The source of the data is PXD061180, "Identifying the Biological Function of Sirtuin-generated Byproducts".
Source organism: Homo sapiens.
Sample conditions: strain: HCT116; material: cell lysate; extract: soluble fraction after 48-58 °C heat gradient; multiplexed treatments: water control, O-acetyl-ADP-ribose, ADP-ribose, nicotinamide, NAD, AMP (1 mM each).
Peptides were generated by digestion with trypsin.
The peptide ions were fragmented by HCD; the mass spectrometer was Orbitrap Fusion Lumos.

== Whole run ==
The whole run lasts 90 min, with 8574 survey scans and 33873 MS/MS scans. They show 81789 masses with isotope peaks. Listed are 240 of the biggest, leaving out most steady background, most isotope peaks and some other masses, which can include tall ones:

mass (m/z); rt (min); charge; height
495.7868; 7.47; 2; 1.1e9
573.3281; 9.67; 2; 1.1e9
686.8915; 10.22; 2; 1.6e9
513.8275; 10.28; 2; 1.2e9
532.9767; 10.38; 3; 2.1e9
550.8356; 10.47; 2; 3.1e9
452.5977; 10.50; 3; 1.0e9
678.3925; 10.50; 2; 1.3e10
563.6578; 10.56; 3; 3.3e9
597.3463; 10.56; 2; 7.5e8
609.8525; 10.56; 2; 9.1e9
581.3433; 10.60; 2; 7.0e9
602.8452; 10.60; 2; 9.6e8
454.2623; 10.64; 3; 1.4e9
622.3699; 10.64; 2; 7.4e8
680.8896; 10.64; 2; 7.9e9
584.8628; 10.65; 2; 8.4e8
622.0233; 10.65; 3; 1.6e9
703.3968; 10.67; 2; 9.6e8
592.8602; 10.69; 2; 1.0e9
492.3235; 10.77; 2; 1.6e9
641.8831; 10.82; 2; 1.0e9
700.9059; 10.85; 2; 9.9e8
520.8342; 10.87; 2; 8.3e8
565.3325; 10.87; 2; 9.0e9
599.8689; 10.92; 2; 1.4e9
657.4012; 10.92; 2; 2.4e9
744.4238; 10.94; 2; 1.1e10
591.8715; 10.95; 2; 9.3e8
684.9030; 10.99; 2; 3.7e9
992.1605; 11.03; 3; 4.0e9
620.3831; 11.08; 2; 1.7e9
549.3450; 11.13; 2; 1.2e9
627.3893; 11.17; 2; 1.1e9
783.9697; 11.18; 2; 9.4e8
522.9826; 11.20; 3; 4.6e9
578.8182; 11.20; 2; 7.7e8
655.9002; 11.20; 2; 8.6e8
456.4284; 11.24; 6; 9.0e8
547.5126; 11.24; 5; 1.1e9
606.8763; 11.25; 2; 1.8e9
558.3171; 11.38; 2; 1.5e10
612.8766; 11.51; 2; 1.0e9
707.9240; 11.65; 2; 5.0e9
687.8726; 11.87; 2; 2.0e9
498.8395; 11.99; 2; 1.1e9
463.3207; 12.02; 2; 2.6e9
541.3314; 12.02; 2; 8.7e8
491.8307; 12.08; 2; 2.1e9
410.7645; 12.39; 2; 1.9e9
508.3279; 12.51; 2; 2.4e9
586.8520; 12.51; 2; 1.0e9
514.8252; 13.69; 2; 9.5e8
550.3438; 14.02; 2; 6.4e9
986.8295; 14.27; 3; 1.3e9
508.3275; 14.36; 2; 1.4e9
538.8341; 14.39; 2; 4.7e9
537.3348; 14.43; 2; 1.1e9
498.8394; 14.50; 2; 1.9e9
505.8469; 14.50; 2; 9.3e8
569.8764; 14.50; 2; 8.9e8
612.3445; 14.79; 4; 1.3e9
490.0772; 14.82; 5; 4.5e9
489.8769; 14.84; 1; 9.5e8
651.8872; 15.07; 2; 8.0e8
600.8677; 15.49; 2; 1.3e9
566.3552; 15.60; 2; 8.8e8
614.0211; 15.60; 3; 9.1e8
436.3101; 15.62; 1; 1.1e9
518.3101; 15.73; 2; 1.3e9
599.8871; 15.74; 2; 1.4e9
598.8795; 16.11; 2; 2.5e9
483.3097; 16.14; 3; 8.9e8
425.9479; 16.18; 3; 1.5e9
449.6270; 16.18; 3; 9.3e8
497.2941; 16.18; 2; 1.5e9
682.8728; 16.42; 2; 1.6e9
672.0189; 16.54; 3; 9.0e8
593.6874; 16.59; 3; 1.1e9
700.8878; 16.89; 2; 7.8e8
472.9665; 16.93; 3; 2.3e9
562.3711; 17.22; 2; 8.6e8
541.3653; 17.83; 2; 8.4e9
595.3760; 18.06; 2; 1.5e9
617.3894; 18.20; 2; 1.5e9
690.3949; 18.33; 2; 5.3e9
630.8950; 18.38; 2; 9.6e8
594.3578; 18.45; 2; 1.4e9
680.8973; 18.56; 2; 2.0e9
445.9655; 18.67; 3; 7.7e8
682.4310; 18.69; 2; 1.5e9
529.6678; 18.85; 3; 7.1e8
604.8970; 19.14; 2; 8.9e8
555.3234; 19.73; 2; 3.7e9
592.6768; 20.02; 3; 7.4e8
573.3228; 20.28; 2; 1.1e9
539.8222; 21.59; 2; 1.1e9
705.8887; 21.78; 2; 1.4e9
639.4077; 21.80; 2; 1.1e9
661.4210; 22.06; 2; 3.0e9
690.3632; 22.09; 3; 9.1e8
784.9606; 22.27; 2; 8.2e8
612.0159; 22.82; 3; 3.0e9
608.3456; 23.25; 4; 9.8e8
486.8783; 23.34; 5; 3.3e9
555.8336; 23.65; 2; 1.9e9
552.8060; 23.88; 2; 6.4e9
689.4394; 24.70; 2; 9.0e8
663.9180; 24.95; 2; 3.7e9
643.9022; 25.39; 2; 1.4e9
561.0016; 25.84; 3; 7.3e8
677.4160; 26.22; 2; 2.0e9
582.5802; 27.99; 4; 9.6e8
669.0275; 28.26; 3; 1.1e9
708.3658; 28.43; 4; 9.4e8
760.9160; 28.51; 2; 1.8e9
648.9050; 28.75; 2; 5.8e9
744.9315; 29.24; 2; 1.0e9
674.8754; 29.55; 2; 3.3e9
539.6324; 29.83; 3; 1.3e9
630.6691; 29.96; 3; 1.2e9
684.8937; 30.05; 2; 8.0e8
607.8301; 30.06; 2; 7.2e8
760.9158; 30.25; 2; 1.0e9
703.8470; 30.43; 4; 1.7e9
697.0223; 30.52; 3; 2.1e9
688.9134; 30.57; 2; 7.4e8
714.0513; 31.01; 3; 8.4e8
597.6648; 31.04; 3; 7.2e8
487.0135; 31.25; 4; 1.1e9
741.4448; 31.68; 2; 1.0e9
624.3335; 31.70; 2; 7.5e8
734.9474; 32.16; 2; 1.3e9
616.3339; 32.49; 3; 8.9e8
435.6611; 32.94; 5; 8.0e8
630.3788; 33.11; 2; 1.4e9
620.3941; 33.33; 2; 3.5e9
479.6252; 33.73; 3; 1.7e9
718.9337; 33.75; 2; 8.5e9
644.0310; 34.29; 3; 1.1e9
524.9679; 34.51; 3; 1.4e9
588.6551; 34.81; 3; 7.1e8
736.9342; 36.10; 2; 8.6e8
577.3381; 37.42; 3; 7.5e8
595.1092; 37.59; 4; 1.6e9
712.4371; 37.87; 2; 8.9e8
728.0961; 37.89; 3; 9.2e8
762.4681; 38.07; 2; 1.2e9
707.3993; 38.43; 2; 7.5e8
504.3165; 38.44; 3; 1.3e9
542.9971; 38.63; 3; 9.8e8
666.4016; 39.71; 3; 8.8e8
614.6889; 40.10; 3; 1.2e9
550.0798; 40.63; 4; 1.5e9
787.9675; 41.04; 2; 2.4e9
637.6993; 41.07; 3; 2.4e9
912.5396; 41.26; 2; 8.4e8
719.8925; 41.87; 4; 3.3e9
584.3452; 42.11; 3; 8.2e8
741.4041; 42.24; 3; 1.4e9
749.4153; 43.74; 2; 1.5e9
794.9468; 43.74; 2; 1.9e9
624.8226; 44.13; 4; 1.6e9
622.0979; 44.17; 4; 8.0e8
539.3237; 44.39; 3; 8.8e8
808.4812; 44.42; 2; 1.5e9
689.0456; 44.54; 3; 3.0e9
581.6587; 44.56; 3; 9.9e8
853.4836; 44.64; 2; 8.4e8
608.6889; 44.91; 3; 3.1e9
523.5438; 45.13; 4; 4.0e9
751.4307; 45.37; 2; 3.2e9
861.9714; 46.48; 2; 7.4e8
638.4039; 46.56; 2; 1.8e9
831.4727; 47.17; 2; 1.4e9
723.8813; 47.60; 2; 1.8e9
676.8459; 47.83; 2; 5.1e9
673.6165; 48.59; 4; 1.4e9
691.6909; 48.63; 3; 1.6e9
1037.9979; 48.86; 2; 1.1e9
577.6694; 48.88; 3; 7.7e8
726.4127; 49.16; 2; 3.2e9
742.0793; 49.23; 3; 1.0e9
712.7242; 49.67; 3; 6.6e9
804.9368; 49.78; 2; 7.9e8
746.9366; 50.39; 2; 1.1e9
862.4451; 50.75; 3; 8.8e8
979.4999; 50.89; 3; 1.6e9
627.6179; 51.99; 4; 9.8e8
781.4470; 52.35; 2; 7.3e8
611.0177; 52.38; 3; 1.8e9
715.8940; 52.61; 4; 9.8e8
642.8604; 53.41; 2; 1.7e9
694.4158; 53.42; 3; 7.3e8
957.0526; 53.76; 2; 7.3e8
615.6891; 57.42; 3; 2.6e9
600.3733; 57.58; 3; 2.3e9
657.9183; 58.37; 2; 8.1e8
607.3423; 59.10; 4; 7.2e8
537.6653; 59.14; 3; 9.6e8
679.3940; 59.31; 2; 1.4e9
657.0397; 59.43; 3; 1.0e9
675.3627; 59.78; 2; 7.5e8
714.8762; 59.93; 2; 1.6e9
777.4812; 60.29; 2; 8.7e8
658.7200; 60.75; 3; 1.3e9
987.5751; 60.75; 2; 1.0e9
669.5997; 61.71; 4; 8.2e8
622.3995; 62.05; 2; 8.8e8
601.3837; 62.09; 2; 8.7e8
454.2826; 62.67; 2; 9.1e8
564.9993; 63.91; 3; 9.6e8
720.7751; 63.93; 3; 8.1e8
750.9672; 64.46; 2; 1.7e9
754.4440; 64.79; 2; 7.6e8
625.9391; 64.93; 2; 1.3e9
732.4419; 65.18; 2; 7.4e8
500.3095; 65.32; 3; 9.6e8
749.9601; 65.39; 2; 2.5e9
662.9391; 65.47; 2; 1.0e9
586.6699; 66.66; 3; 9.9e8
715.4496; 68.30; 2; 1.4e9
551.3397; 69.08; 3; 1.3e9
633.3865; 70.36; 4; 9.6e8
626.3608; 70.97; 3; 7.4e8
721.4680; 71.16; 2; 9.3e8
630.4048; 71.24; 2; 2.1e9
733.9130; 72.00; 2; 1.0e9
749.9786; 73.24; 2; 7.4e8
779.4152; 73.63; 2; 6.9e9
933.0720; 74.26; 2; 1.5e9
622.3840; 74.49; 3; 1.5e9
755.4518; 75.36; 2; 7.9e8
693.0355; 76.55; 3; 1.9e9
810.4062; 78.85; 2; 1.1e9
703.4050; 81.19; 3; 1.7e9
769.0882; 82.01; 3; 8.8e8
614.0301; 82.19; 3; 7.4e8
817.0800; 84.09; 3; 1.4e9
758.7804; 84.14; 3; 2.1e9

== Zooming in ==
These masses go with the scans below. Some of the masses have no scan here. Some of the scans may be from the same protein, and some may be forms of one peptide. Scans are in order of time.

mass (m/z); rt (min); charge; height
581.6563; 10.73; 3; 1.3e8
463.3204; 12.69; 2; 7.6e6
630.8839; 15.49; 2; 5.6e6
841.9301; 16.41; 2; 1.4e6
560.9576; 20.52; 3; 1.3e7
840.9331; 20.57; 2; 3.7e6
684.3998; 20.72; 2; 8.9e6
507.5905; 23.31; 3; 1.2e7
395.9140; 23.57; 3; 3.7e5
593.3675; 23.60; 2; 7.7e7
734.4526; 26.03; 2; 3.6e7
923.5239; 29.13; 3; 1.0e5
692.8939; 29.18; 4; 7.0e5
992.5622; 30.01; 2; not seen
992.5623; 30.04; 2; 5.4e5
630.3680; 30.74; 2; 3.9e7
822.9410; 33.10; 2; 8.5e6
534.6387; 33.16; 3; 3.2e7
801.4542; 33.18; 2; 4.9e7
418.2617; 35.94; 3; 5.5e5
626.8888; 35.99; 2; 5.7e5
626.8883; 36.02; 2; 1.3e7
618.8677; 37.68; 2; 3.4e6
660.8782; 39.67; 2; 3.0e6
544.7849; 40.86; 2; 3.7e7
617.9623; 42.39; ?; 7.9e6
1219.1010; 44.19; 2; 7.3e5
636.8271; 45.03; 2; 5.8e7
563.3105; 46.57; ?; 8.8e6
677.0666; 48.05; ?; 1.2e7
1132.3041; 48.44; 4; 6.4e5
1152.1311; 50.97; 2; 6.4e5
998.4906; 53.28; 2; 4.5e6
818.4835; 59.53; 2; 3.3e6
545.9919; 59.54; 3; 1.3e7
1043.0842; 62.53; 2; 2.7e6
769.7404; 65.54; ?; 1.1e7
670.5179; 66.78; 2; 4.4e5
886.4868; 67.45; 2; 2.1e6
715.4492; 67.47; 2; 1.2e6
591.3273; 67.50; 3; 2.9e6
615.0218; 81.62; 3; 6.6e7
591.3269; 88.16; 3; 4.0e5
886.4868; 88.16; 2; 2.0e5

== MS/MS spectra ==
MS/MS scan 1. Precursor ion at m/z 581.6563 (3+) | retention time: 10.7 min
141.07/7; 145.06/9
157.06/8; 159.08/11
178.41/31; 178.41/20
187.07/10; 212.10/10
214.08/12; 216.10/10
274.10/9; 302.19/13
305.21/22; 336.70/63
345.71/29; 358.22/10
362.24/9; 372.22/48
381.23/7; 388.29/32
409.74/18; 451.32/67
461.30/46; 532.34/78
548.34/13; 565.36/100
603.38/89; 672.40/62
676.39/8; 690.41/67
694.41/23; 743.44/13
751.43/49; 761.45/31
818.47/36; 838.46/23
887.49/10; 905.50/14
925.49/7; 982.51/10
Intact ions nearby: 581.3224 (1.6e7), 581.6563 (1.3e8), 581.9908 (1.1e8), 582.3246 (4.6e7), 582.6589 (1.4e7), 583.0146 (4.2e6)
What each peak is: 565.36 [y(2)] | 603.38 [b(4)] | 532.34 [b(3)] | 690.41 [b(5)] | 451.32 [y(1)] | 672.40 [b(5)-H2O] | 751.43 [y(4)] | 461.30 [b(2)] | 818.47 [b(7)] | 761.45 [b(6)] | 838.46 [y(5)] | 694.41 [y(3)] | 305.21 [cleaved tag] | 905.50 [b(8)] | 743.44 [b(6)-H2O] | 548.34 [y(2)-NH3] | 159.08 [int AS] | 887.49 [b(8)-H2O] | 187.07 [int GE] | 982.51 [y(7)] | 216.10 [int SAG] | 274.10 [int SGE] | 145.06 [int GS] | 362.24 [b(1)] | 676.39 [y(3)-H2O] | 141.07 [int AS-H2O] | 925.49 [y(6)]
Match: (tmtpro)-GVAASAGSSGENK(tmtpro) [99%]

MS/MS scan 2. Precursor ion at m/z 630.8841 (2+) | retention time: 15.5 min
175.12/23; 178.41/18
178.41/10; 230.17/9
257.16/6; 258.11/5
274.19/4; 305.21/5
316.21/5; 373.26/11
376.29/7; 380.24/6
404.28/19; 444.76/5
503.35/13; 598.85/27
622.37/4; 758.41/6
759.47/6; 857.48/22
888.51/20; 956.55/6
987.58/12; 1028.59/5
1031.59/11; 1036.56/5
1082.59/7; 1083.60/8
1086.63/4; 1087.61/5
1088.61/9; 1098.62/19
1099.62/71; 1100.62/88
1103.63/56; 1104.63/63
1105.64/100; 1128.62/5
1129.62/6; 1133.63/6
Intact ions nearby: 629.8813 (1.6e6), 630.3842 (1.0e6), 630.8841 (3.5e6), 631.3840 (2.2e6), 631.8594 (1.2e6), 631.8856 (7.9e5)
What each peak is: 175.12 [y(1)] | 857.48 [y(7)] | 888.51 [b(5)] | 404.28 [b(1)] | 503.35 [b(2)] | 987.58 [b(6)] | 373.26 [y(3)] | 376.29 [a(1)] | 758.41 [y(6)] | 759.47 [b(4)] | 257.16 [y(2)-NH3] | 305.21 [cleaved tag] | 622.37 [prec-NH3++] | 274.19 [y(2)]
Match: (tmtpro)-VVQQEVVR [99%]

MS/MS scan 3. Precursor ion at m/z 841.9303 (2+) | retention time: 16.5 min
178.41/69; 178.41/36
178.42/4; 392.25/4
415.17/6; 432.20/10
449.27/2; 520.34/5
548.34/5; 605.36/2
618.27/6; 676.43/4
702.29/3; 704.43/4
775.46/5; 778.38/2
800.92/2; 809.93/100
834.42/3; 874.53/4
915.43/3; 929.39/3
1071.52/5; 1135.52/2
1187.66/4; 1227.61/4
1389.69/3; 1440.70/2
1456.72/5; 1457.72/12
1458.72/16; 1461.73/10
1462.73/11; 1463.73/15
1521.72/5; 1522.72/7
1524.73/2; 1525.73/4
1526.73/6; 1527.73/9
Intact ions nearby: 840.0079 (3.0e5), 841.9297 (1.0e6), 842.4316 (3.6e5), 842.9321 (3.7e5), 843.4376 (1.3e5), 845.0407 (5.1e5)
What each peak is: 809.93 [prec-CH4SO++] | 432.20 [y(3)] | 415.17 [y(3)-NH3] | 548.34 [b(3)] | 775.46 [b(6)] | 1071.52 [y(10)-CH4SO] | 520.34 [a(3)] | 874.53 [b(7)] | 704.43 [b(5)] | 392.25 [b(1)] | 676.43 [a(5)] | 1187.66 [b(10)-CH4SO] | 1227.61 [y(12)-CH4SO] | 915.43 [y(8)-CH4SO] | 449.27 [b(2)] | 1135.52 [y(10)] | 605.36 [b(4)]
Match: (tmtpro)-SGVGVAVTM(ox)EPC(cam)R [90%]

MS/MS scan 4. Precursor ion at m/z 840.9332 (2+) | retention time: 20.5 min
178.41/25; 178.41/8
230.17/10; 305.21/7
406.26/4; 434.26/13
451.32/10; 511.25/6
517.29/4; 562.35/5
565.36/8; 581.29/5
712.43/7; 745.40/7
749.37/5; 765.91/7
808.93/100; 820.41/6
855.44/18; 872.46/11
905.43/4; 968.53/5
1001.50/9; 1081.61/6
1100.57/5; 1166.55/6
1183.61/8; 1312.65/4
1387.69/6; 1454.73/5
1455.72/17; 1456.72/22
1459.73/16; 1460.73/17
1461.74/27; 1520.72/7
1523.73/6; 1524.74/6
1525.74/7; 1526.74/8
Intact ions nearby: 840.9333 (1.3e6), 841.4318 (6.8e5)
What each peak is: 808.93 [prec-CH4SO++] | 855.44 [y(4)-NH3] | 434.26 [b(1)] | 872.46 [y(4)] | 451.32 [y(1)] | 1001.50 [y(5)] | 1183.61 [y(7)-CH4SO] | 565.36 [y(2)] | 305.21 [cleaved tag] | 745.40 [b(4)-CH4SO] | 712.43 [y(3)] | 1166.55 [b(7)-CH4SO] | 581.29 [b(2)] | 1100.57 [y(6)] | 406.26 [a(1)] | 517.29 [b(2)-CH4SO] | 905.43 [b(5)-CH4SO]
Match: (tmtpro)-EM(ox)VEC(cam)FNK(tmtpro) [99%]

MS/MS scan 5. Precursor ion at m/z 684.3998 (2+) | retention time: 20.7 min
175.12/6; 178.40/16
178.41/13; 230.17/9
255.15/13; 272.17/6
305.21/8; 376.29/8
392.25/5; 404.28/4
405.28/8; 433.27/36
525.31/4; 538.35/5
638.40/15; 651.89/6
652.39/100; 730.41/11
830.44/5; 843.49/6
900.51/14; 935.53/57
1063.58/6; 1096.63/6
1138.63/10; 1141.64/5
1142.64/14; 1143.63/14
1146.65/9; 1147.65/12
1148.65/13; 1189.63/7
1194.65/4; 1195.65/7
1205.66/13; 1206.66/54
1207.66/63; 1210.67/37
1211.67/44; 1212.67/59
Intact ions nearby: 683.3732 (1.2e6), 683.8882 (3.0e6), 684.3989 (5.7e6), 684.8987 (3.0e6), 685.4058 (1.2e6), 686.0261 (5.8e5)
What each peak is: 935.53 [y(9)] | 433.27 [b(1)] | 638.40 [y(6)] | 900.51 [b(6)] | 255.15 [y(2)-NH3] | 730.41 [b(4)] | 405.28 [a(1)] | 305.21 [cleaved tag] | 272.17 [y(2)] | 175.12 [y(1)] | 843.49 [b(5)] | 1096.63 [b(8)] | 525.31 [y(5)]
Match: (tmtpro)-QPAELGPVPR [99%]

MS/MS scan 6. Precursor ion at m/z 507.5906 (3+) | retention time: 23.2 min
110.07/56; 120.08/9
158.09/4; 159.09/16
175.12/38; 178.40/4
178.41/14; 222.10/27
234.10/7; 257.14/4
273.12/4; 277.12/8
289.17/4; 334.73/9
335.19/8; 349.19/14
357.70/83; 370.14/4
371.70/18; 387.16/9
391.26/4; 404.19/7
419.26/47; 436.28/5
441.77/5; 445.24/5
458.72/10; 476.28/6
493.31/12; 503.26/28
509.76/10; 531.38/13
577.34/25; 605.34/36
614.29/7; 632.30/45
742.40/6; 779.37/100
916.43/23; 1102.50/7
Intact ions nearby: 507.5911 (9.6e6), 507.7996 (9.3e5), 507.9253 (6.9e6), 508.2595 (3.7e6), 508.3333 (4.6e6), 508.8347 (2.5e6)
What each peak is: 779.37 [y(6)] | 110.07 [imm. H] | 419.26 [b(1)] | 632.30 [y(5)] | 175.12 [y(1)] | 605.34 [b(2)] | 503.26 [y(4)] | 577.34 [a(2)] | 916.43 [y(7)] | 371.70 [b(3)++] | 159.09 [imm. W] | 509.76 [b(5)++] | 458.72 [y(7)++] | 387.16 [y(3)-NH3] | 120.08 [imm. F] | 277.12 [int FE] | 614.29 [y(5)-H2O] | 404.19 [y(3)] | 1102.50 [y(8)] | 742.40 [b(3)] | 445.24 [b(4)++] | 273.12 [y(2)-NH3] | 391.26 [a(1)] | 158.09 [y(1)-NH3]
Match: (tmtpro)-NWHFEVNDR [99%]

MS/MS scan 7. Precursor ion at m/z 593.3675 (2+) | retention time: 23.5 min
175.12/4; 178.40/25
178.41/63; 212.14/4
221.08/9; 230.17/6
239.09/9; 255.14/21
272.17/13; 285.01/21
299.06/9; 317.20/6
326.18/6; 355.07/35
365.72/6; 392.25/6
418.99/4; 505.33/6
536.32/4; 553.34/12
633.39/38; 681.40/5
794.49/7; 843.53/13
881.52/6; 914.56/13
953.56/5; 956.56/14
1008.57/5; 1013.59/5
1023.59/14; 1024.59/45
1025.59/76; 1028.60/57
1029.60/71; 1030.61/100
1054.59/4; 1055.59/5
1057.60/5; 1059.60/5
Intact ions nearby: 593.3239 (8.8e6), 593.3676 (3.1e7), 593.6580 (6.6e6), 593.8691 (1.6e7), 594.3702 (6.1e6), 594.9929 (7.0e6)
What each peak is: 633.39 [b(3)] | 255.14 [y(2)-NH3] | 843.53 [b(5)] | 914.56 [b(6)] | 272.17 [y(2)] | 553.34 [y(5)] | 794.49 [y(7)] | 326.18 [y(3)-NH3] | 392.25 [b(1)] | 505.33 [b(2)] | 681.40 [y(6)] | 175.12 [y(1)] | 536.32 [y(5)-NH3]
Match: (tmtpro)-SLQPLAPR [99%]

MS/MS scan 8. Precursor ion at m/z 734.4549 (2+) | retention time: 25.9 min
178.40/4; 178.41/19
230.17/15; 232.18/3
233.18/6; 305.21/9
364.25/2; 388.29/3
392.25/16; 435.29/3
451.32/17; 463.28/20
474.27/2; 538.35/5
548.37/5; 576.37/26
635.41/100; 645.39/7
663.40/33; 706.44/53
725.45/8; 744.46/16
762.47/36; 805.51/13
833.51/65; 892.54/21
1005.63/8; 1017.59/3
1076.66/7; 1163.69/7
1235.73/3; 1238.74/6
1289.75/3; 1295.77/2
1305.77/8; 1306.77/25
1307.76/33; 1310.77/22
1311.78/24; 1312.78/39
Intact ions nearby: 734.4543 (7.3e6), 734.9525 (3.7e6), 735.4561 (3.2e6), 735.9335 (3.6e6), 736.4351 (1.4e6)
What each peak is: 635.41 [y(3)] | 833.51 [b(6)] | 706.44 [y(4)] | 762.47 [b(5)] | 663.40 [b(4)] | 576.37 [b(3)] | 892.54 [y(6)] | 463.28 [b(2)] | 451.32 [y(1)] | 392.25 [b(1)] | 744.46 [b(5)-H2O] | 805.51 [y(5)] | 305.21 [cleaved tag] | 1005.63 [y(7)] | 725.45 [prec-H2O++] | 645.39 [b(4)-H2O] | 1076.66 [y(8)] | 548.37 [a(3)] | 538.35 [y(2)] | 1017.59 [b(8)] | 435.29 [a(2)] | 364.25 [a(1)]
Match: (tmtpro)-SALSVAPSK(tmtpro) [99%]

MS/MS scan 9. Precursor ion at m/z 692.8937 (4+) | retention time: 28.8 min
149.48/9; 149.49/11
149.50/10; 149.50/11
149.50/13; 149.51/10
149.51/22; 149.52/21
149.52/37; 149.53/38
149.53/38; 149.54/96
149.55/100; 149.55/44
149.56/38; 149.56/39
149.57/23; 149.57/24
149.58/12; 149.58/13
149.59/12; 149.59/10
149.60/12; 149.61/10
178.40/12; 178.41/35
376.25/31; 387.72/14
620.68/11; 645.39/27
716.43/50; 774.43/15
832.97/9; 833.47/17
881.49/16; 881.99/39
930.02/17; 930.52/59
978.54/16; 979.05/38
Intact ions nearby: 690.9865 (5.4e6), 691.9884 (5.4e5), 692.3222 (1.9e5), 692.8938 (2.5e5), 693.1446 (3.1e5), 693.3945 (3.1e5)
What each peak is: 716.43 [b(5)] | 376.25 [b(1)] | 645.39 [b(4)] | 833.47 [y(16)++ 13C] | 930.02 [y(18)++] | 881.49 [y(17)++] | 978.54 [y(19)++] | 774.43 [y(7)] | 387.72 [y(7)++] | 832.97 [y(16)++]
Match: (tmtpro)-APTAAPPPPPPSRPSVAVPPPPPNR [90%]

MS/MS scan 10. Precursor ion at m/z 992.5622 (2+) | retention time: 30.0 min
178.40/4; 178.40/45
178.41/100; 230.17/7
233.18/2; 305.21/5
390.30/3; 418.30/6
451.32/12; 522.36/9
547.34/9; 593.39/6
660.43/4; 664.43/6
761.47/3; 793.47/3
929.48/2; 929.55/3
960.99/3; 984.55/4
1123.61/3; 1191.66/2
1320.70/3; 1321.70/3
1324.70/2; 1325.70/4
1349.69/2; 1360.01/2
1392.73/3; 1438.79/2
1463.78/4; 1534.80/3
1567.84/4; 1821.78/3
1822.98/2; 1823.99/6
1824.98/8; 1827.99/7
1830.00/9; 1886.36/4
What each peak is: 451.32 [y(1)] | 522.36 [y(2)] | 547.34 [b(2)] | 664.43 [y(4)] | 593.39 [y(3)] | 418.30 [b(1)] | 305.21 [cleaved tag] | 660.43 [b(3)] | 390.30 [a(1)] | 1321.70 [b(9) 13C] | 793.47 [y(5)] | 1320.70 [b(9)] | 761.47 [b(4)] | 1324.70 [y(10)] | 1191.66 [b(8)]
Match: (tmtpro)-IEITTNSQEAAAK(tmtpro) [99%]

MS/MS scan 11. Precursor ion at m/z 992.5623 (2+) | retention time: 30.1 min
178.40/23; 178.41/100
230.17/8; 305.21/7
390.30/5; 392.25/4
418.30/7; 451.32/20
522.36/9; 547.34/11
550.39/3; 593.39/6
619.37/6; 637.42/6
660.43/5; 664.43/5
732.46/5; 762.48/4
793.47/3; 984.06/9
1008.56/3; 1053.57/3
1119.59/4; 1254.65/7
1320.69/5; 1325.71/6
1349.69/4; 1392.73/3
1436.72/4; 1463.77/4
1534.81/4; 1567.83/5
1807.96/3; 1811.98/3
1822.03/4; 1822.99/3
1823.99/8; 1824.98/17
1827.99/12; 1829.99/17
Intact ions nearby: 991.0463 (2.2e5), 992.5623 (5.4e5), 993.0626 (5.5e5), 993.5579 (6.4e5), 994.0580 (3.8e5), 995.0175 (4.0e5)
The same precursor as scan 10 and at about the same time. Recurring here: that scan's b(2), b(3), b(9), y(1), y(2), y(3), y(4) and y(5).
What each peak is: 451.32 [y(1)] | 547.34 [b(2)] | 522.36 [y(2)] | 984.06 [prec-NH3++] | 418.30 [b(1)] | 305.21 [cleaved tag] | 593.39 [y(3)] | 660.43 [b(3)] | 390.30 [a(1)] | 1320.69 [b(9)] | 664.43 [y(4)] | 1008.56 [y(7)] | 793.47 [y(5)]
Match: (tmtpro)-IEITTNSQEAAAK(tmtpro) [99%]

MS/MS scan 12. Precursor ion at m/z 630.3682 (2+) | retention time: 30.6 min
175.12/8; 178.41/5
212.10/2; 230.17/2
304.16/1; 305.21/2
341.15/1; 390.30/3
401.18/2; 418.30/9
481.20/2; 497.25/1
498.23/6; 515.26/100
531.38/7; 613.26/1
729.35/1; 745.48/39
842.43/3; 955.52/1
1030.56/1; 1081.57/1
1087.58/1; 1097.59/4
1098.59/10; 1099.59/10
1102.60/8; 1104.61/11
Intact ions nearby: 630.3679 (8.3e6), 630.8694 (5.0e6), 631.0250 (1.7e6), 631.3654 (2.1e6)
What each peak is: 515.26 [y(4)] | 745.48 [b(4)] | 418.30 [b(1)] | 175.12 [y(1)] | 531.38 [b(2)] | 498.23 [y(4)-NH3] | 842.43 [y(7)] | 390.30 [a(1)] | 305.21 [cleaved tag] | 212.10 [int PN] | 401.18 [y(3)-NH3] | 341.15 [int PNE] | 497.25 [y(4)-H2O] | 613.26 [y(5)-NH3] | 304.16 [y(2)] | 729.35 [y(6)]
Match: (tmtpro)-LLVDPNER [99%]

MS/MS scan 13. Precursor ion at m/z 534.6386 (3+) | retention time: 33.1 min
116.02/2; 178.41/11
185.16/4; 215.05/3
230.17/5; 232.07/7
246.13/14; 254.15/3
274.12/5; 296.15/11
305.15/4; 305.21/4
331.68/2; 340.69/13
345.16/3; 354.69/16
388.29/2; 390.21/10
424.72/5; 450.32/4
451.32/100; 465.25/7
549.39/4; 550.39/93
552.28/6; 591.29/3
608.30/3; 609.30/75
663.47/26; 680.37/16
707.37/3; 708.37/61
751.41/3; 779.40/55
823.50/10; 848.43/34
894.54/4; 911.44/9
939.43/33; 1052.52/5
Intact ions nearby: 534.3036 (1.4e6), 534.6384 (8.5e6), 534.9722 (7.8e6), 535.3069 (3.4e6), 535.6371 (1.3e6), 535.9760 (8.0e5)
What each peak is: 451.32 [y(1)] | 550.39 [y(2)] | 609.30 [b(3)] | 708.37 [b(4)] | 779.40 [b(5)] | 939.43 [b(6)] | 663.47 [y(3)] | 680.37 [a(4)] | 246.13 [int C(cam)L-CO] | 823.50 [y(4)] | 911.44 [a(6)] | 232.07 [int AC(cam)] | 465.25 [b(1)] | 552.28 [b(2)] | 274.12 [int C(cam)L] | 1052.52 [b(7)] | 305.21 [cleaved tag] | 894.54 [y(5)] | 591.29 [b(3)-H2O] | 345.16 [int AC(cam)L] | 751.41 [a(5)]
Match: (tmtpro)-C(cam)SGVAC(cam)LVK(tmtpro) [99%]

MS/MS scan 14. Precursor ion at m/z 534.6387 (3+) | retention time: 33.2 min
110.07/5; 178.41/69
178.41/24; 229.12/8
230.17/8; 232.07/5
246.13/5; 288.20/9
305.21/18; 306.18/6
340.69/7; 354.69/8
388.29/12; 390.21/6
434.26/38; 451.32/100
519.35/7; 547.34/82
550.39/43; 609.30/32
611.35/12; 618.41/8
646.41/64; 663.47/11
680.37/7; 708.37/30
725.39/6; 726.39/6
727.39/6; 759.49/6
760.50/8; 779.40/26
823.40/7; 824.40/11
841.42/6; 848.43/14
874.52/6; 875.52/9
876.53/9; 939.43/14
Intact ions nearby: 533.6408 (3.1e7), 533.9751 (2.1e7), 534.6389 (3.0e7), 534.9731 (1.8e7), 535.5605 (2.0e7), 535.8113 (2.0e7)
Same precursor as scan 13 and at about the same time. Recurring here: that scan's b(3), b(4), b(5), b(6), y(1), y(2) and y(3).
What each peak is: 451.32 [y(1)] | 550.39 [y(2)] | 609.30 [b(3)] | 708.37 [b(4)] | 779.40 [b(5)] | 305.21 [cleaved tag] | 939.43 [b(6)] | 663.47 [y(3)] | 680.37 [a(4)]
Match: (tmtpro)-C(cam)SGVAC(cam)LVK(tmtpro) [99%]

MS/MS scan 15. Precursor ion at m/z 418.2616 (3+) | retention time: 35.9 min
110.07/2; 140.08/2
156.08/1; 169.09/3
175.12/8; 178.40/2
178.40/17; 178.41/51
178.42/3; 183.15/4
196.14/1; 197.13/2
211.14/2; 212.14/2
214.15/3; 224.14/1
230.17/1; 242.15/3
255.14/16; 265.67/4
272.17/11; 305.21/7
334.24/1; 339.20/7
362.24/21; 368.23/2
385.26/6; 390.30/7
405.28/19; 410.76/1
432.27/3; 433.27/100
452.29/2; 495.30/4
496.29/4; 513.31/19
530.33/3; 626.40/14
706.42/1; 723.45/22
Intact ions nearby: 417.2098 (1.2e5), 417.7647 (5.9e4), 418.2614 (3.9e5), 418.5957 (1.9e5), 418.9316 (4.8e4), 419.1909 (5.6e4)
What each peak is: 433.27 [b(2)] | 723.45 [y(6)] | 362.24 [b(1)] | 405.28 [a(2)] | 513.31 [y(4)] | 255.14 [y(2)-NH3] | 626.40 [y(5)] | 272.17 [y(2)] | 175.12 [y(1)] | 339.20 [int PLQ] | 305.21 [cleaved tag] | 385.26 [y(3)] | 496.29 [y(4)-NH3] | 495.30 [y(4)-H2O] | 183.15 [int PL-CO] | 530.33 [b(3)] | 242.15 [int LQ] | 214.15 [int LQ-CO] | 368.23 [y(3)-NH3] | 211.14 [int PL] | 452.29 [int PLQL] | 334.24 [a(1)] | 706.42 [y(6)-NH3] | 410.76 [y(7)++]
Match: (tmtpro)-GAPPLQLPR [99%]

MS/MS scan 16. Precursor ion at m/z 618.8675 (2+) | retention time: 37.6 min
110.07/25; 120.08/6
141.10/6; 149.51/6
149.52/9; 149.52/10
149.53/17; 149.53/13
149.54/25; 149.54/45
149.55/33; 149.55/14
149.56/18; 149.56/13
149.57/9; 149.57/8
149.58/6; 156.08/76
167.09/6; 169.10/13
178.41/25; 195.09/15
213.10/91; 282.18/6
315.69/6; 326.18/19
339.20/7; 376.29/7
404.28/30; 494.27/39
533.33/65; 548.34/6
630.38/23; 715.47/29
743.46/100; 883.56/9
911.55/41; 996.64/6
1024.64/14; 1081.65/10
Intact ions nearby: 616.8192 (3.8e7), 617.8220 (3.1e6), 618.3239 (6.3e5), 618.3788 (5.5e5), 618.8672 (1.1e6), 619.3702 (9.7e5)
What each peak is: 743.46 [b(4)] | 213.10 [y(2)] | 156.08 [y(1)] | 533.33 [b(2)] | 911.55 [b(6)] | 494.27 [y(5)] | 404.28 [b(1)] | 715.47 [a(4)] | 110.07 [imm. H] | 630.38 [b(3)] | 326.18 [y(3)] | 195.09 [y(2)-H2O] | 1024.64 [b(7)] | 169.10 [int PA] | 1081.65 [b(8)] | 883.56 [a(6)] | 376.29 [a(1)] | 339.20 [int PAIG] | 141.10 [int PA-CO] | 282.18 [int IPA] | 996.64 [a(7)]
Match: (tmtpro)-VEPIPAIGH [99%]

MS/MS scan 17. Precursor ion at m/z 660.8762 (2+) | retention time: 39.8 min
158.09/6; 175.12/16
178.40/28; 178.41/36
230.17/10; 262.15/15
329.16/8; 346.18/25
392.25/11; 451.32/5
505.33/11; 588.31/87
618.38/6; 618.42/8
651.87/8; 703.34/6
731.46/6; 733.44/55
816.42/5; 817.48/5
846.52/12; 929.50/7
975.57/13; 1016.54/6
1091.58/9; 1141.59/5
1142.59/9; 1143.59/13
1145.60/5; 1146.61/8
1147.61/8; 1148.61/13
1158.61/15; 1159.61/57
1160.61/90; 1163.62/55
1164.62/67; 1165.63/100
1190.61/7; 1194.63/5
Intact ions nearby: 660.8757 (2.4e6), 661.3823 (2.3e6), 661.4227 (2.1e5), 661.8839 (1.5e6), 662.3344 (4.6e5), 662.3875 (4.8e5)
What each peak is: 588.31 [y(5)] | 733.44 [b(4)] | 346.18 [y(3)] | 175.12 [y(1)] | 975.57 [b(6)] | 846.52 [b(5)] | 392.25 [b(1)] | 505.33 [b(2)] | 618.42 [b(3)] | 329.16 [y(3)-NH3] | 651.87 [prec-H2O++] | 929.50 [y(8)] | 703.34 [y(6)] | 158.09 [y(1)-NH3] | 816.42 [y(7)]
Match: (tmtpro)-SLLDLENGR [99%]

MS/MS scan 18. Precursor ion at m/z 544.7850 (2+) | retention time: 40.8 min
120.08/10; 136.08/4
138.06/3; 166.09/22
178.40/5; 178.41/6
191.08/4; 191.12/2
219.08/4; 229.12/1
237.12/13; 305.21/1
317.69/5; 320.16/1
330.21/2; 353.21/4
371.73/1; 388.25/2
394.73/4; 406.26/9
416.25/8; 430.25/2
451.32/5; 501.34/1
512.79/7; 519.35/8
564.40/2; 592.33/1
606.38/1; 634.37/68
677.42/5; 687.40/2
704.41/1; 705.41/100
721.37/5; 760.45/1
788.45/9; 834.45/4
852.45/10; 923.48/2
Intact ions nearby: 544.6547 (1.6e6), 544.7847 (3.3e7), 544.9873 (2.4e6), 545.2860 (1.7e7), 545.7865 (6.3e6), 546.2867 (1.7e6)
What each peak is: 705.41 [b(4)] | 634.37 [b(3)] | 166.09 [y(1)] | 237.12 [y(2)] | 120.08 [imm. F] | 852.45 [b(5)] | 406.26 [b(1)] | 788.45 [b(5)-CH4SO] | 519.35 [b(2)] | 512.79 [prec-CH4SO++] | 677.42 [a(4)] | 219.08 [int AM(ox)] | 191.08 [int AM(ox)-CO] | 923.48 [b(6)] | 687.40 [b(4)-H2O] | 229.12 [int LD] | 305.21 [cleaved tag] | 606.38 [a(3)] | 320.16 [y(3)-CH4SO] | 501.34 [b(2)-H2O]
Match: (tmtpro)-TLDAM(ox)AF [99%]

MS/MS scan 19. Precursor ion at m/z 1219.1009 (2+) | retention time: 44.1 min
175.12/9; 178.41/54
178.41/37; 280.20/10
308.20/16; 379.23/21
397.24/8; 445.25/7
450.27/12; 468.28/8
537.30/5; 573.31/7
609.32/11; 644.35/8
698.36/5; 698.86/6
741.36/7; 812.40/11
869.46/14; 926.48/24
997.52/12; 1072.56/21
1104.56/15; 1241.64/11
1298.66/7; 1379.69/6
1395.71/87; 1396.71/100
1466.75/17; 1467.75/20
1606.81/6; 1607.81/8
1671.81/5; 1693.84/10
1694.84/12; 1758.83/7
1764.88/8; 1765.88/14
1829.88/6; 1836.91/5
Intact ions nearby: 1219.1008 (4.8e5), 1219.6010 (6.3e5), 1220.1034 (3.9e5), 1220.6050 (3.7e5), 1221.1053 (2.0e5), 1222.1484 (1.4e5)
What each peak is: 1396.71 [y(14) 13C] | 1395.71 [y(14)] | 926.48 [y(9)] | 379.23 [int PPLA] | 1467.75 [y(15) 13C] | 1466.75 [y(15)] | 308.20 [int PPL] | 869.46 [y(8)] | 1765.88 [y(19)-CH4SO 13C] | 450.27 [int PPLAA] | 1694.84 [y(18)-CH4SO 13C] | 997.52 [y(10)] | 1241.64 [y(12)] | 609.32 [b(6)] | 1693.84 [y(18)-CH4SO] | 175.12 [y(1)] | 1607.81 [y(17)-CH4SO 13C] | 1764.88 [y(19)-CH4SO] | 644.35 [y(6)] | 1298.66 [y(13)] | 445.25 [y(4)] | 573.31 [y(5)] | 1606.81 [y(17)-CH4SO] | 698.86 [y(14)++ 13C] | 537.30 [int PPLAAS] | 698.36 [y(14)++]
Match: (ac)-STPPLAASGM(ox)APGPFAGPQAQQAAR [99%]

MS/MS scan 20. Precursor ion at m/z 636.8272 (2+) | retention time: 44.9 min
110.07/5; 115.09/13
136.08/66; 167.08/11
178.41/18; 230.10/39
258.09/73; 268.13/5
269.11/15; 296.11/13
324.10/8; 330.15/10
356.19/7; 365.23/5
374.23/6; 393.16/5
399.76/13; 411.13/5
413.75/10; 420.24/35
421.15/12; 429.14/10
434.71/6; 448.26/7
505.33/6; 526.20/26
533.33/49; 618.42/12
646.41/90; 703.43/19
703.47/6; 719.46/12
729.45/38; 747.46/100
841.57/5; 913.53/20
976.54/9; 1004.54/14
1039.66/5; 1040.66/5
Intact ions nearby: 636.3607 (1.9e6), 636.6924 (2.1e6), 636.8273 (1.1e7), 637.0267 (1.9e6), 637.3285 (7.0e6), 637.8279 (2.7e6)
What each peak is: 747.46 [b(4)] | 646.41 [b(3)] | 258.09 [int PC(cam)] | 136.08 [imm. Y] | 533.33 [b(2)] | 230.10 [int PC(cam)-CO] | 729.45 [b(4)-H2O] | 420.24 [b(1)] | 526.20 [y(4)] | 269.11 [y(2)] | 1004.54 [b(6)] | 296.11 [int C(cam)Y-CO] | 421.15 [int PC(cam)Y] | 719.46 [a(4)] | 618.42 [a(3)] | 429.14 [y(3)] | 976.54 [a(6)] | 324.10 [int C(cam)Y] | 505.33 [a(2)] | 411.13 [y(3)-H2O]
Match: (tmtpro)-DLLTPC(cam)YS [99%]

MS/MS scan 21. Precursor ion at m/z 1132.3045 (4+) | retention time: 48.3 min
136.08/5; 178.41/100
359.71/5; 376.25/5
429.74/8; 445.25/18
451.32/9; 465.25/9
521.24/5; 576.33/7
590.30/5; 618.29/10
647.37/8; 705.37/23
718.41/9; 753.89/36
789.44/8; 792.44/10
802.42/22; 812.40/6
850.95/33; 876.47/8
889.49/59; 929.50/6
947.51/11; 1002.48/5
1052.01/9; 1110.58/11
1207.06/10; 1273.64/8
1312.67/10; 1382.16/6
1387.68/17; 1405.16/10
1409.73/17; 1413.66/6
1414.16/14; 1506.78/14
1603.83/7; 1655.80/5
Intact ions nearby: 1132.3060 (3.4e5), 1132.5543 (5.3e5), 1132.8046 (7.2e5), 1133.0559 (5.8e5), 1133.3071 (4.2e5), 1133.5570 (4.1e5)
What each peak is: 889.49 [y(5)] | 753.89 [y(10)++] | 850.95 [y(12)++] | 705.37 [y(9)++] | 802.42 [y(11)++] | 445.25 [y(5)++] | 1409.73 [y(9)] | 1387.68 [b(11)] | 1506.78 [y(10)] | 1414.16 [b(24)++ 13C] | 1110.58 [b(9)] | 947.51 [b(8)] | 792.44 [y(4)] | 1207.06 [b(20)++] | 618.29 [int PPPYY] | 1405.16 [b(24)-NH3++] | 1312.67 [y(8)] | 1052.01 [b(18)++] | 718.41 [b(5)] | 451.32 [y(1)] | 1273.64 [b(10)] | 789.44 [b(6)] | 647.37 [b(4)] | 876.47 [b(7)] | 1603.83 [y(11)] | 576.33 [b(3)] | 1413.66 [b(24)++] | 929.50 [b(8)-H2O] | 1655.80 [b(14)] | 521.24 [int PPYY] | 376.25 [b(1)] | 1002.48 [b(17)++] | 136.08 [imm. Y]
Match: (tmtpro)-AAEAAASAYYNPGNPHNVYM(ox)PTSQPPPPPYYPPEDK(tmtpro) [99%]

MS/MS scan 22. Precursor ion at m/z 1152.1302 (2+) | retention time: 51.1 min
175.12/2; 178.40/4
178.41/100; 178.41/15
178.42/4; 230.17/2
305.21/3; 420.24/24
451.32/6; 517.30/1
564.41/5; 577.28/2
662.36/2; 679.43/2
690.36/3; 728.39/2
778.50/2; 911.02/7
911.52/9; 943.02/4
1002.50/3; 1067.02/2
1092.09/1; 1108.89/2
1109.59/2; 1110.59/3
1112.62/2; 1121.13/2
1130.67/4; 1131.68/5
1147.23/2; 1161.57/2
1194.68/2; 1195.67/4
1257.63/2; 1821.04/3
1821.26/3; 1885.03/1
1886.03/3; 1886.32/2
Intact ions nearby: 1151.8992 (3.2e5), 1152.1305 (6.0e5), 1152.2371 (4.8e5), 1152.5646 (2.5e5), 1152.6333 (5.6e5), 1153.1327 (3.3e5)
What each peak is: 420.24 [b(1)] | 451.32 [y(1)] | 564.41 [y(2)] | 1131.68 [y(8)-CH4SO 13C] | 1130.67 [y(8)-CH4SO] | 305.21 [cleaved tag] | 1110.59 [b(8) 13C] | 1194.68 [y(8)] | 1109.59 [b(8)] | 679.43 [y(3)] | 728.39 [b(4)] | 778.50 [y(4)] | 517.30 [b(2)]
Match: (tmtpro)-DPPNGPNLPM(ox)ATVDIK(tmtpro) [99%]

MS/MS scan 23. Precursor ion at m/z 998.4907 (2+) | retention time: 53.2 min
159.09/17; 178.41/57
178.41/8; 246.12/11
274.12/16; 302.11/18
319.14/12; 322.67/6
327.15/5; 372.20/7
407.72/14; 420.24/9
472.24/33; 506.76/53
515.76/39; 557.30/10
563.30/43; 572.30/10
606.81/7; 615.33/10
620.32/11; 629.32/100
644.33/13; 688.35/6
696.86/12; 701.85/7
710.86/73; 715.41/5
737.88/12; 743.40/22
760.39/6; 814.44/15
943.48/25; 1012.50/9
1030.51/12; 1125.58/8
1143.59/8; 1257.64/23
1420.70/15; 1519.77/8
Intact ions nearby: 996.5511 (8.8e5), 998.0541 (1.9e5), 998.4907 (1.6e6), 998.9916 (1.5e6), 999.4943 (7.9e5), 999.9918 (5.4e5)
What each peak is: 629.32 [b(9)++] | 710.86 [b(10)++] | 506.76 [b(7)-H2O++] | 563.30 [b(8)-H2O++] | 515.76 [b(7)++] | 943.48 [b(6)] | 1257.64 [b(9)] | 743.40 [b(4)] | 302.11 [y(2)-NH3] | 159.09 [imm. W] | 274.12 [int SW] | 1420.70 [b(10)] | 814.44 [b(5)] | 644.33 [b(3)] | 1030.51 [b(7)] | 319.14 [y(2)] | 620.32 [b(9)-H2O++] | 246.12 [int SW-CO] | 572.30 [b(8)++] | 557.30 [b(2)] | 420.24 [b(1)] | 1012.50 [b(7)-H2O] | 1125.58 [b(8)-H2O] | 1519.77 [b(11)] | 1143.59 [b(8)] | 701.85 [b(10)-H2O++] | 760.39 [b(11)++] | 715.41 [a(4)]
Match: (tmtpro)-DHSVAESLNYVASWN [99%]

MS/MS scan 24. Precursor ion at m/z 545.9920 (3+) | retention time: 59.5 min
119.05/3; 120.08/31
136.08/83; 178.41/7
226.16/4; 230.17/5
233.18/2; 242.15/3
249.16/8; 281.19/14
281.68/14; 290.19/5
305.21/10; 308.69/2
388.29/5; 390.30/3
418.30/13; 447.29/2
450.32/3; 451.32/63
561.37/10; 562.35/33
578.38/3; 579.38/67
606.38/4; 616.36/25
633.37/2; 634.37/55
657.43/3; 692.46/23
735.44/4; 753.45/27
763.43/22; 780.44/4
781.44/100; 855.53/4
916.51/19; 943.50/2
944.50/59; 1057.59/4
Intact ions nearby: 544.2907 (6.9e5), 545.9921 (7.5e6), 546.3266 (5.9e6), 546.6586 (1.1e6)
What each peak is: 781.44 [b(4)] | 136.08 [imm. Y] | 579.38 [y(2)] | 451.32 [y(1)] | 944.50 [b(5)] | 634.37 [b(3)] | 562.35 [y(2)-NH3] | 120.08 [imm. F] | 753.45 [a(4)] | 616.36 [b(3)-H2O] | 692.46 [y(3)] | 763.43 [b(4)-H2O] | 916.51 [a(5)] | 281.68 [y(2)-NH3++] | 418.30 [b(1)] | 561.37 [y(2)-H2O] | 305.21 [cleaved tag] | 290.19 [y(2)++] | 1057.59 [b(6)] | 606.38 [a(3)] | 855.53 [y(4)] | 226.16 [y(1)++] | 242.15 [int IQ] | 390.30 [a(1)]
Match: (tmtpro)-LESFYIQK(tmtpro) [99%]

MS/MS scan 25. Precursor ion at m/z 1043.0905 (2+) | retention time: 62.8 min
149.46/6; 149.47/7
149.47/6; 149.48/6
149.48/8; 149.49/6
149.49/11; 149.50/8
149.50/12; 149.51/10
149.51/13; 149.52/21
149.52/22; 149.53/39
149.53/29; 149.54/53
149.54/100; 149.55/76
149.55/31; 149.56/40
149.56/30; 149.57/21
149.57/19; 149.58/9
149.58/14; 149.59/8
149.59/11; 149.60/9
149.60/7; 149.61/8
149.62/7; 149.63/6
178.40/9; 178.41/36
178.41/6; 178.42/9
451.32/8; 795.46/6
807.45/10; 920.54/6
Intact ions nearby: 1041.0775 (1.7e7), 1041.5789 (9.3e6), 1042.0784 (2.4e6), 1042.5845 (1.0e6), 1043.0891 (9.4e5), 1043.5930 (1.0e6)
What each peak is: 807.45 [y(5)] | 451.32 [y(1)] | 795.46 [b(4)] | 920.54 [y(6)]
Match: (tmtpro)-LVYDQELLGPSDK(tmtpro) [60%]

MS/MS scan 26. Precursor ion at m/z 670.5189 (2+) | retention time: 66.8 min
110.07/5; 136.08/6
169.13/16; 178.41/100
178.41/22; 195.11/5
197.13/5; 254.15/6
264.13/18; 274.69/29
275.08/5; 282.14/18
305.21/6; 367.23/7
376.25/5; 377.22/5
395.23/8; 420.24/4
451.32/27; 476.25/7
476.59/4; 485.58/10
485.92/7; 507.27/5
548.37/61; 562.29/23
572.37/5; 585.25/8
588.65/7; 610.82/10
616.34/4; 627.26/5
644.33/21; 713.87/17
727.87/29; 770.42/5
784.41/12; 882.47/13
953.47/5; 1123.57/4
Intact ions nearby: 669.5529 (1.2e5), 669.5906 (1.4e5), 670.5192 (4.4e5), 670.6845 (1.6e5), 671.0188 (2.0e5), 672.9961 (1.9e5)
What each peak is: none made
Match: unidentified

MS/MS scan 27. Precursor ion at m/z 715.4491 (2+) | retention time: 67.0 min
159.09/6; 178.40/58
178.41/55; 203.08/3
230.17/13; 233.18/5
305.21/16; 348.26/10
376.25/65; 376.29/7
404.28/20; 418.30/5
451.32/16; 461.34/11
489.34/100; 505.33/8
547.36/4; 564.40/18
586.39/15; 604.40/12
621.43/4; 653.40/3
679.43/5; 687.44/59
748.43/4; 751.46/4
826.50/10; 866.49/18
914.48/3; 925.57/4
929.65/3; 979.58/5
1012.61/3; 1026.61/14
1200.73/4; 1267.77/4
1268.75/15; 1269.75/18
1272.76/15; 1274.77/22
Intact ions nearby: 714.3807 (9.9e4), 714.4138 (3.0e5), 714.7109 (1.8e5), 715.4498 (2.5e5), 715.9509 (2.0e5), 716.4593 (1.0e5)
What each peak is: 404.28 [b(1)] | 866.49 [b(5)] | 564.40 [y(2)] | 305.21 [cleaved tag] | 451.32 [y(1)] | 586.39 [b(3)-H2O] | 1026.61 [y(6)] | 604.40 [b(3)] | 826.50 [y(4)] | 505.33 [b(2)] | 376.29 [a(1)] | 979.58 [b(6)] | 679.43 [y(3)] | 751.46 [b(4)] | 925.57 [y(5)]
Match: (tmtpro)-VTVFDLK(tmtpro) [99%]

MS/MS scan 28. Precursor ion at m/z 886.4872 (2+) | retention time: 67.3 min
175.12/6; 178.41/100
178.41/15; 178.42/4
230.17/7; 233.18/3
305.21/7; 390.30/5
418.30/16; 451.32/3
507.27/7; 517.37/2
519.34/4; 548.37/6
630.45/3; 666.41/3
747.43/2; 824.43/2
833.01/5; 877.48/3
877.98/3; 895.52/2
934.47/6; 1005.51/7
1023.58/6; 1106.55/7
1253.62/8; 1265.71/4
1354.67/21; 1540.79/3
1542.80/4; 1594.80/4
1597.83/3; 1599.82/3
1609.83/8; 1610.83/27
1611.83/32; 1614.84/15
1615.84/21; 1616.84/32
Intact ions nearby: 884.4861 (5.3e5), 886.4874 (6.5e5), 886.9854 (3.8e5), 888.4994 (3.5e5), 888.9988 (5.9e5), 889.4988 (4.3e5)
What each peak is: 1354.67 [y(13)] | 418.30 [b(1)] | 1253.62 [y(12)] | 305.21 [cleaved tag] | 1106.55 [y(11)] | 507.27 [y(4)] | 1005.51 [y(10)] | 175.12 [y(1)] | 1023.58 [b(8)] | 934.47 [y(9)] | 390.30 [a(1)] | 519.34 [b(2)] | 1265.71 [b(10)] | 877.98 [prec-H2O++ 13C] | 877.48 [prec-H2O++] | 666.41 [b(3)] | 895.52 [b(6)]
Match: (tmtpro)-LTFTAGGAIEFGQR [99%]

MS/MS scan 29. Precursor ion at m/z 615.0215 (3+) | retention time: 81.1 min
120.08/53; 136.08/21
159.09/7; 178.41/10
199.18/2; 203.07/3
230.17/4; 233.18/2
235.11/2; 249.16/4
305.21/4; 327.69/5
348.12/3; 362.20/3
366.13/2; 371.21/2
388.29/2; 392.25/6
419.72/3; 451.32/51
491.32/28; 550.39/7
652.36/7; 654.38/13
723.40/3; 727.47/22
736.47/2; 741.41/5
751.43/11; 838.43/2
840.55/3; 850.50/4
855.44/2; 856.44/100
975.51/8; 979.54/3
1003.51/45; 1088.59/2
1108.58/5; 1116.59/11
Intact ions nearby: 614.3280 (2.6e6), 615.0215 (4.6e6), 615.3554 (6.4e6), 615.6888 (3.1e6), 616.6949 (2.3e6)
What each peak is: 856.44 [b(5)] | 120.08 [imm. F] | 451.32 [y(1)] | 1003.51 [b(6)] | 491.32 [b(2)] | 727.47 [y(3)] | 136.08 [imm. Y] | 654.38 [b(3)] | 1116.59 [b(7)] | 975.51 [a(6)] | 392.25 [b(1)] | 741.41 [b(4)] | 305.21 [cleaved tag] | 348.12 [int YSD-H2O] | 723.40 [b(4)-H2O] | 203.07 [int SD] | 840.55 [y(4)] | 838.43 [b(5)-H2O] | 1088.59 [a(7)] | 366.13 [int YSD]
Match: (tmtpro)-SVYSDFLLYK(tmtpro) [99%]

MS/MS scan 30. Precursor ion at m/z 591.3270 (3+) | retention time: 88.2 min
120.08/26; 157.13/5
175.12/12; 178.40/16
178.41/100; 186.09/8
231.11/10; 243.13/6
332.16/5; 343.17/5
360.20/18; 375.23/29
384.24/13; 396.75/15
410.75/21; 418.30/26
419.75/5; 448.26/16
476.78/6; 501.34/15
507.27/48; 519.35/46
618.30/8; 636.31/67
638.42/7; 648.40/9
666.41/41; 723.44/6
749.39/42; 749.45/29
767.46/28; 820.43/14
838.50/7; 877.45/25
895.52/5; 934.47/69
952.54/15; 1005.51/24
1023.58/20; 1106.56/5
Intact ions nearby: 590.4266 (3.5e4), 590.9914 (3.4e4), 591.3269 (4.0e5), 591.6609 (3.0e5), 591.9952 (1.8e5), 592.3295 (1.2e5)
Same neutral mass as scan 28, at another charge, but 21 min later. The peaks in common include scan 28's b(3), b(6), b(8), y(1), y(4), y(9), y(10) and y(11).
What each peak is: 934.47 [y(9)] | 636.31 [y(5)] | 507.27 [y(4)] | 519.35 [b(2)] | 749.39 [y(6)] | 666.41 [b(3)] | 749.45 [b(4)-H2O] | 767.46 [b(4)] | 418.30 [b(1)] | 120.08 [imm. F] | 877.45 [y(8)] | 1005.51 [y(10)] | 1023.58 [b(8)] | 360.20 [y(3)] | 952.54 [b(7)] | 501.34 [b(2)-H2O] | 820.43 [y(7)] | 175.12 [y(1)] | 648.40 [b(3)-H2O] | 186.09 [int GQ] | 618.30 [y(5)-H2O] | 838.50 [b(5)] | 638.42 [a(3)] | 243.13 [int IE] | 1106.56 [y(11)] | 895.52 [b(6)] | 343.17 [y(3)-NH3]
Match: (tmtpro)-LTFTAGGAIEFGQR [99%]

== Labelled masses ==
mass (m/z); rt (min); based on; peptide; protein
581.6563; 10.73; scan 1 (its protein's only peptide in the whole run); (tmtpro)-GVAASAGSSGENK(tmtpro); RFC4 (rests on one peptide)
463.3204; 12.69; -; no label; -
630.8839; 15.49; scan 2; (tmtpro)-VVQQEVVR; PPL
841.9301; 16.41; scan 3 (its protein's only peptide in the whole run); (tmtpro)-SGVGVAVTM(ox)EPC(cam)R; KEAP1 (rests on one peptide)
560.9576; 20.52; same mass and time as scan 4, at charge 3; (tmtpro)-EM(ox)VEC(cam)FNK(tmtpro); ECH1
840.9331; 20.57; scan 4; (tmtpro)-EM(ox)VEC(cam)FNK(tmtpro); ECH1
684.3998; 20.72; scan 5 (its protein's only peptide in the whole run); (tmtpro)-QPAELGPVPR; PIDD1 (rests on one peptide)
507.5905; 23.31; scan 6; (tmtpro)-NWHFEVNDR; MVP
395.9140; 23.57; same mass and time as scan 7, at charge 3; (tmtpro)-SLQPLAPR; MVP
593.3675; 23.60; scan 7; (tmtpro)-SLQPLAPR; MVP
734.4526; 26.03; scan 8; (tmtpro)-SALSVAPSK(tmtpro); MICOS13
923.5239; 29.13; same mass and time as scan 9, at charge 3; (tmtpro)-APTAAPPPPPPSRPSVAVPPPPPNR; WASL
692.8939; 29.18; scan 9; (tmtpro)-APTAAPPPPPPSRPSVAVPPPPPNR; WASL
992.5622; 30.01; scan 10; (tmtpro)-IEITTNSQEAAAK(tmtpro); MVP
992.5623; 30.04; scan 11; (tmtpro)-IEITTNSQEAAAK(tmtpro); MVP
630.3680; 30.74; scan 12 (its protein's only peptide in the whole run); (tmtpro)-LLVDPNER; EXOSC9 (rests on one peptide)
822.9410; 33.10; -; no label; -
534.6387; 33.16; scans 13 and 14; (tmtpro)-C(cam)SGVAC(cam)LVK(tmtpro); WASL
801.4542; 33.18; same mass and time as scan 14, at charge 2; (tmtpro)-C(cam)SGVAC(cam)LVK(tmtpro); WASL
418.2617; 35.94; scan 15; (tmtpro)-GAPPLQLPR; FOXK2
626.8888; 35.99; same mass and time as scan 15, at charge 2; (tmtpro)-GAPPLQLPR; FOXK2
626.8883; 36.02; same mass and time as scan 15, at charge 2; (tmtpro)-GAPPLQLPR; FOXK2
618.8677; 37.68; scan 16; (tmtpro)-VEPIPAIGH; FOXK2
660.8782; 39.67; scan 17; (tmtpro)-SLLDLENGR; PPL
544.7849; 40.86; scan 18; (tmtpro)-TLDAM(ox)AF; HEXB
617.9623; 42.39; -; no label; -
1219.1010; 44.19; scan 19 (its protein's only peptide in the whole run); (ac)-STPPLAASGM(ox)APGPFAGPQAQQAAR; MED30 (rests on one peptide)
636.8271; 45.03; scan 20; (tmtpro)-DLLTPC(cam)YS; HEXB
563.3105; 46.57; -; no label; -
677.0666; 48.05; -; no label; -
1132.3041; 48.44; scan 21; (tmtpro)-AAEAAASAYYNPGNPHNVYM(ox)PTSQPPPPPYYPPEDK(tmtpro); WBP2
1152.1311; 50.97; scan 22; (tmtpro)-DPPNGPNLPM(ox)ATVDIK(tmtpro); WASL
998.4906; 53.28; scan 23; (tmtpro)-DHSVAESLNYVASWN; ECH1
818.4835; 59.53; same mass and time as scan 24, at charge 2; (tmtpro)-LESFYIQK(tmtpro); HEXB
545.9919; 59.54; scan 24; (tmtpro)-LESFYIQK(tmtpro); HEXB
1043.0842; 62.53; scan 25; (tmtpro)-LVYDQELLGPSDK(tmtpro) (uncertain); MICOS13, if the peptide is right
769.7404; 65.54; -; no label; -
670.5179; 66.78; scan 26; no label; -
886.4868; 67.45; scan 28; (tmtpro)-LTFTAGGAIEFGQR; WBP2
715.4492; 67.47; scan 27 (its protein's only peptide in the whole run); (tmtpro)-VTVFDLK(tmtpro); PWP2 (rests on one peptide)
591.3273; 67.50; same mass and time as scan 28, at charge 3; (tmtpro)-LTFTAGGAIEFGQR; WBP2
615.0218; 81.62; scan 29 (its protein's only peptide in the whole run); (tmtpro)-SVYSDFLLYK(tmtpro); CTSB (rests on one peptide)
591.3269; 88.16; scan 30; (tmtpro)-LTFTAGGAIEFGQR; WBP2
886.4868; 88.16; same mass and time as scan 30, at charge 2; (tmtpro)-LTFTAGGAIEFGQR; WBP2

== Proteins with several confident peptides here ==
- Scans 2 and 17: 2 peptides of Periplakin (PPL, O60437). These scans cover residues 810-818 and 1350-1357 of its 1756 residues.
- Scans 4 and 23: 2 peptides of Delta(3,5)-Delta(2,4)-dienoyl-CoA isomerase, mitochondrial (ECH1, Q13011). These scans cover residues 88-95 and 284-298 of its 328 residues.
- Scans 6, 7, 10 and 11: 3 peptides of Major vault protein (MVP, Q14764). These scans cover residues 445-452, 544-552 and 662-674 of its 893 residues.
- Scans 9, 13, 14 and 22: 3 peptides of Actin nucleation-promoting factor WASL (WASL, O00401). These scans cover residues 61-69, 150-165 and 317-341 of its 505 residues.
- Scans 15 and 16: 2 peptides of Forkhead box protein K2 (FOXK2, Q01167). These scans cover residues 131-139 and 528-536 of its 660 residues.
- Scans 18, 20 and 24: 3 peptides of Beta-hexosaminidase subunit beta (HEXB, P07686). These scans cover residues 222-228, 304-311 and 383-390 of its 556 residues.
- Scans 21, 28 and 30: 2 peptides of WW domain-binding protein 2 (WBP2, Q969T9). These scans cover residues 112-125 and 223-258 of its 261 residues.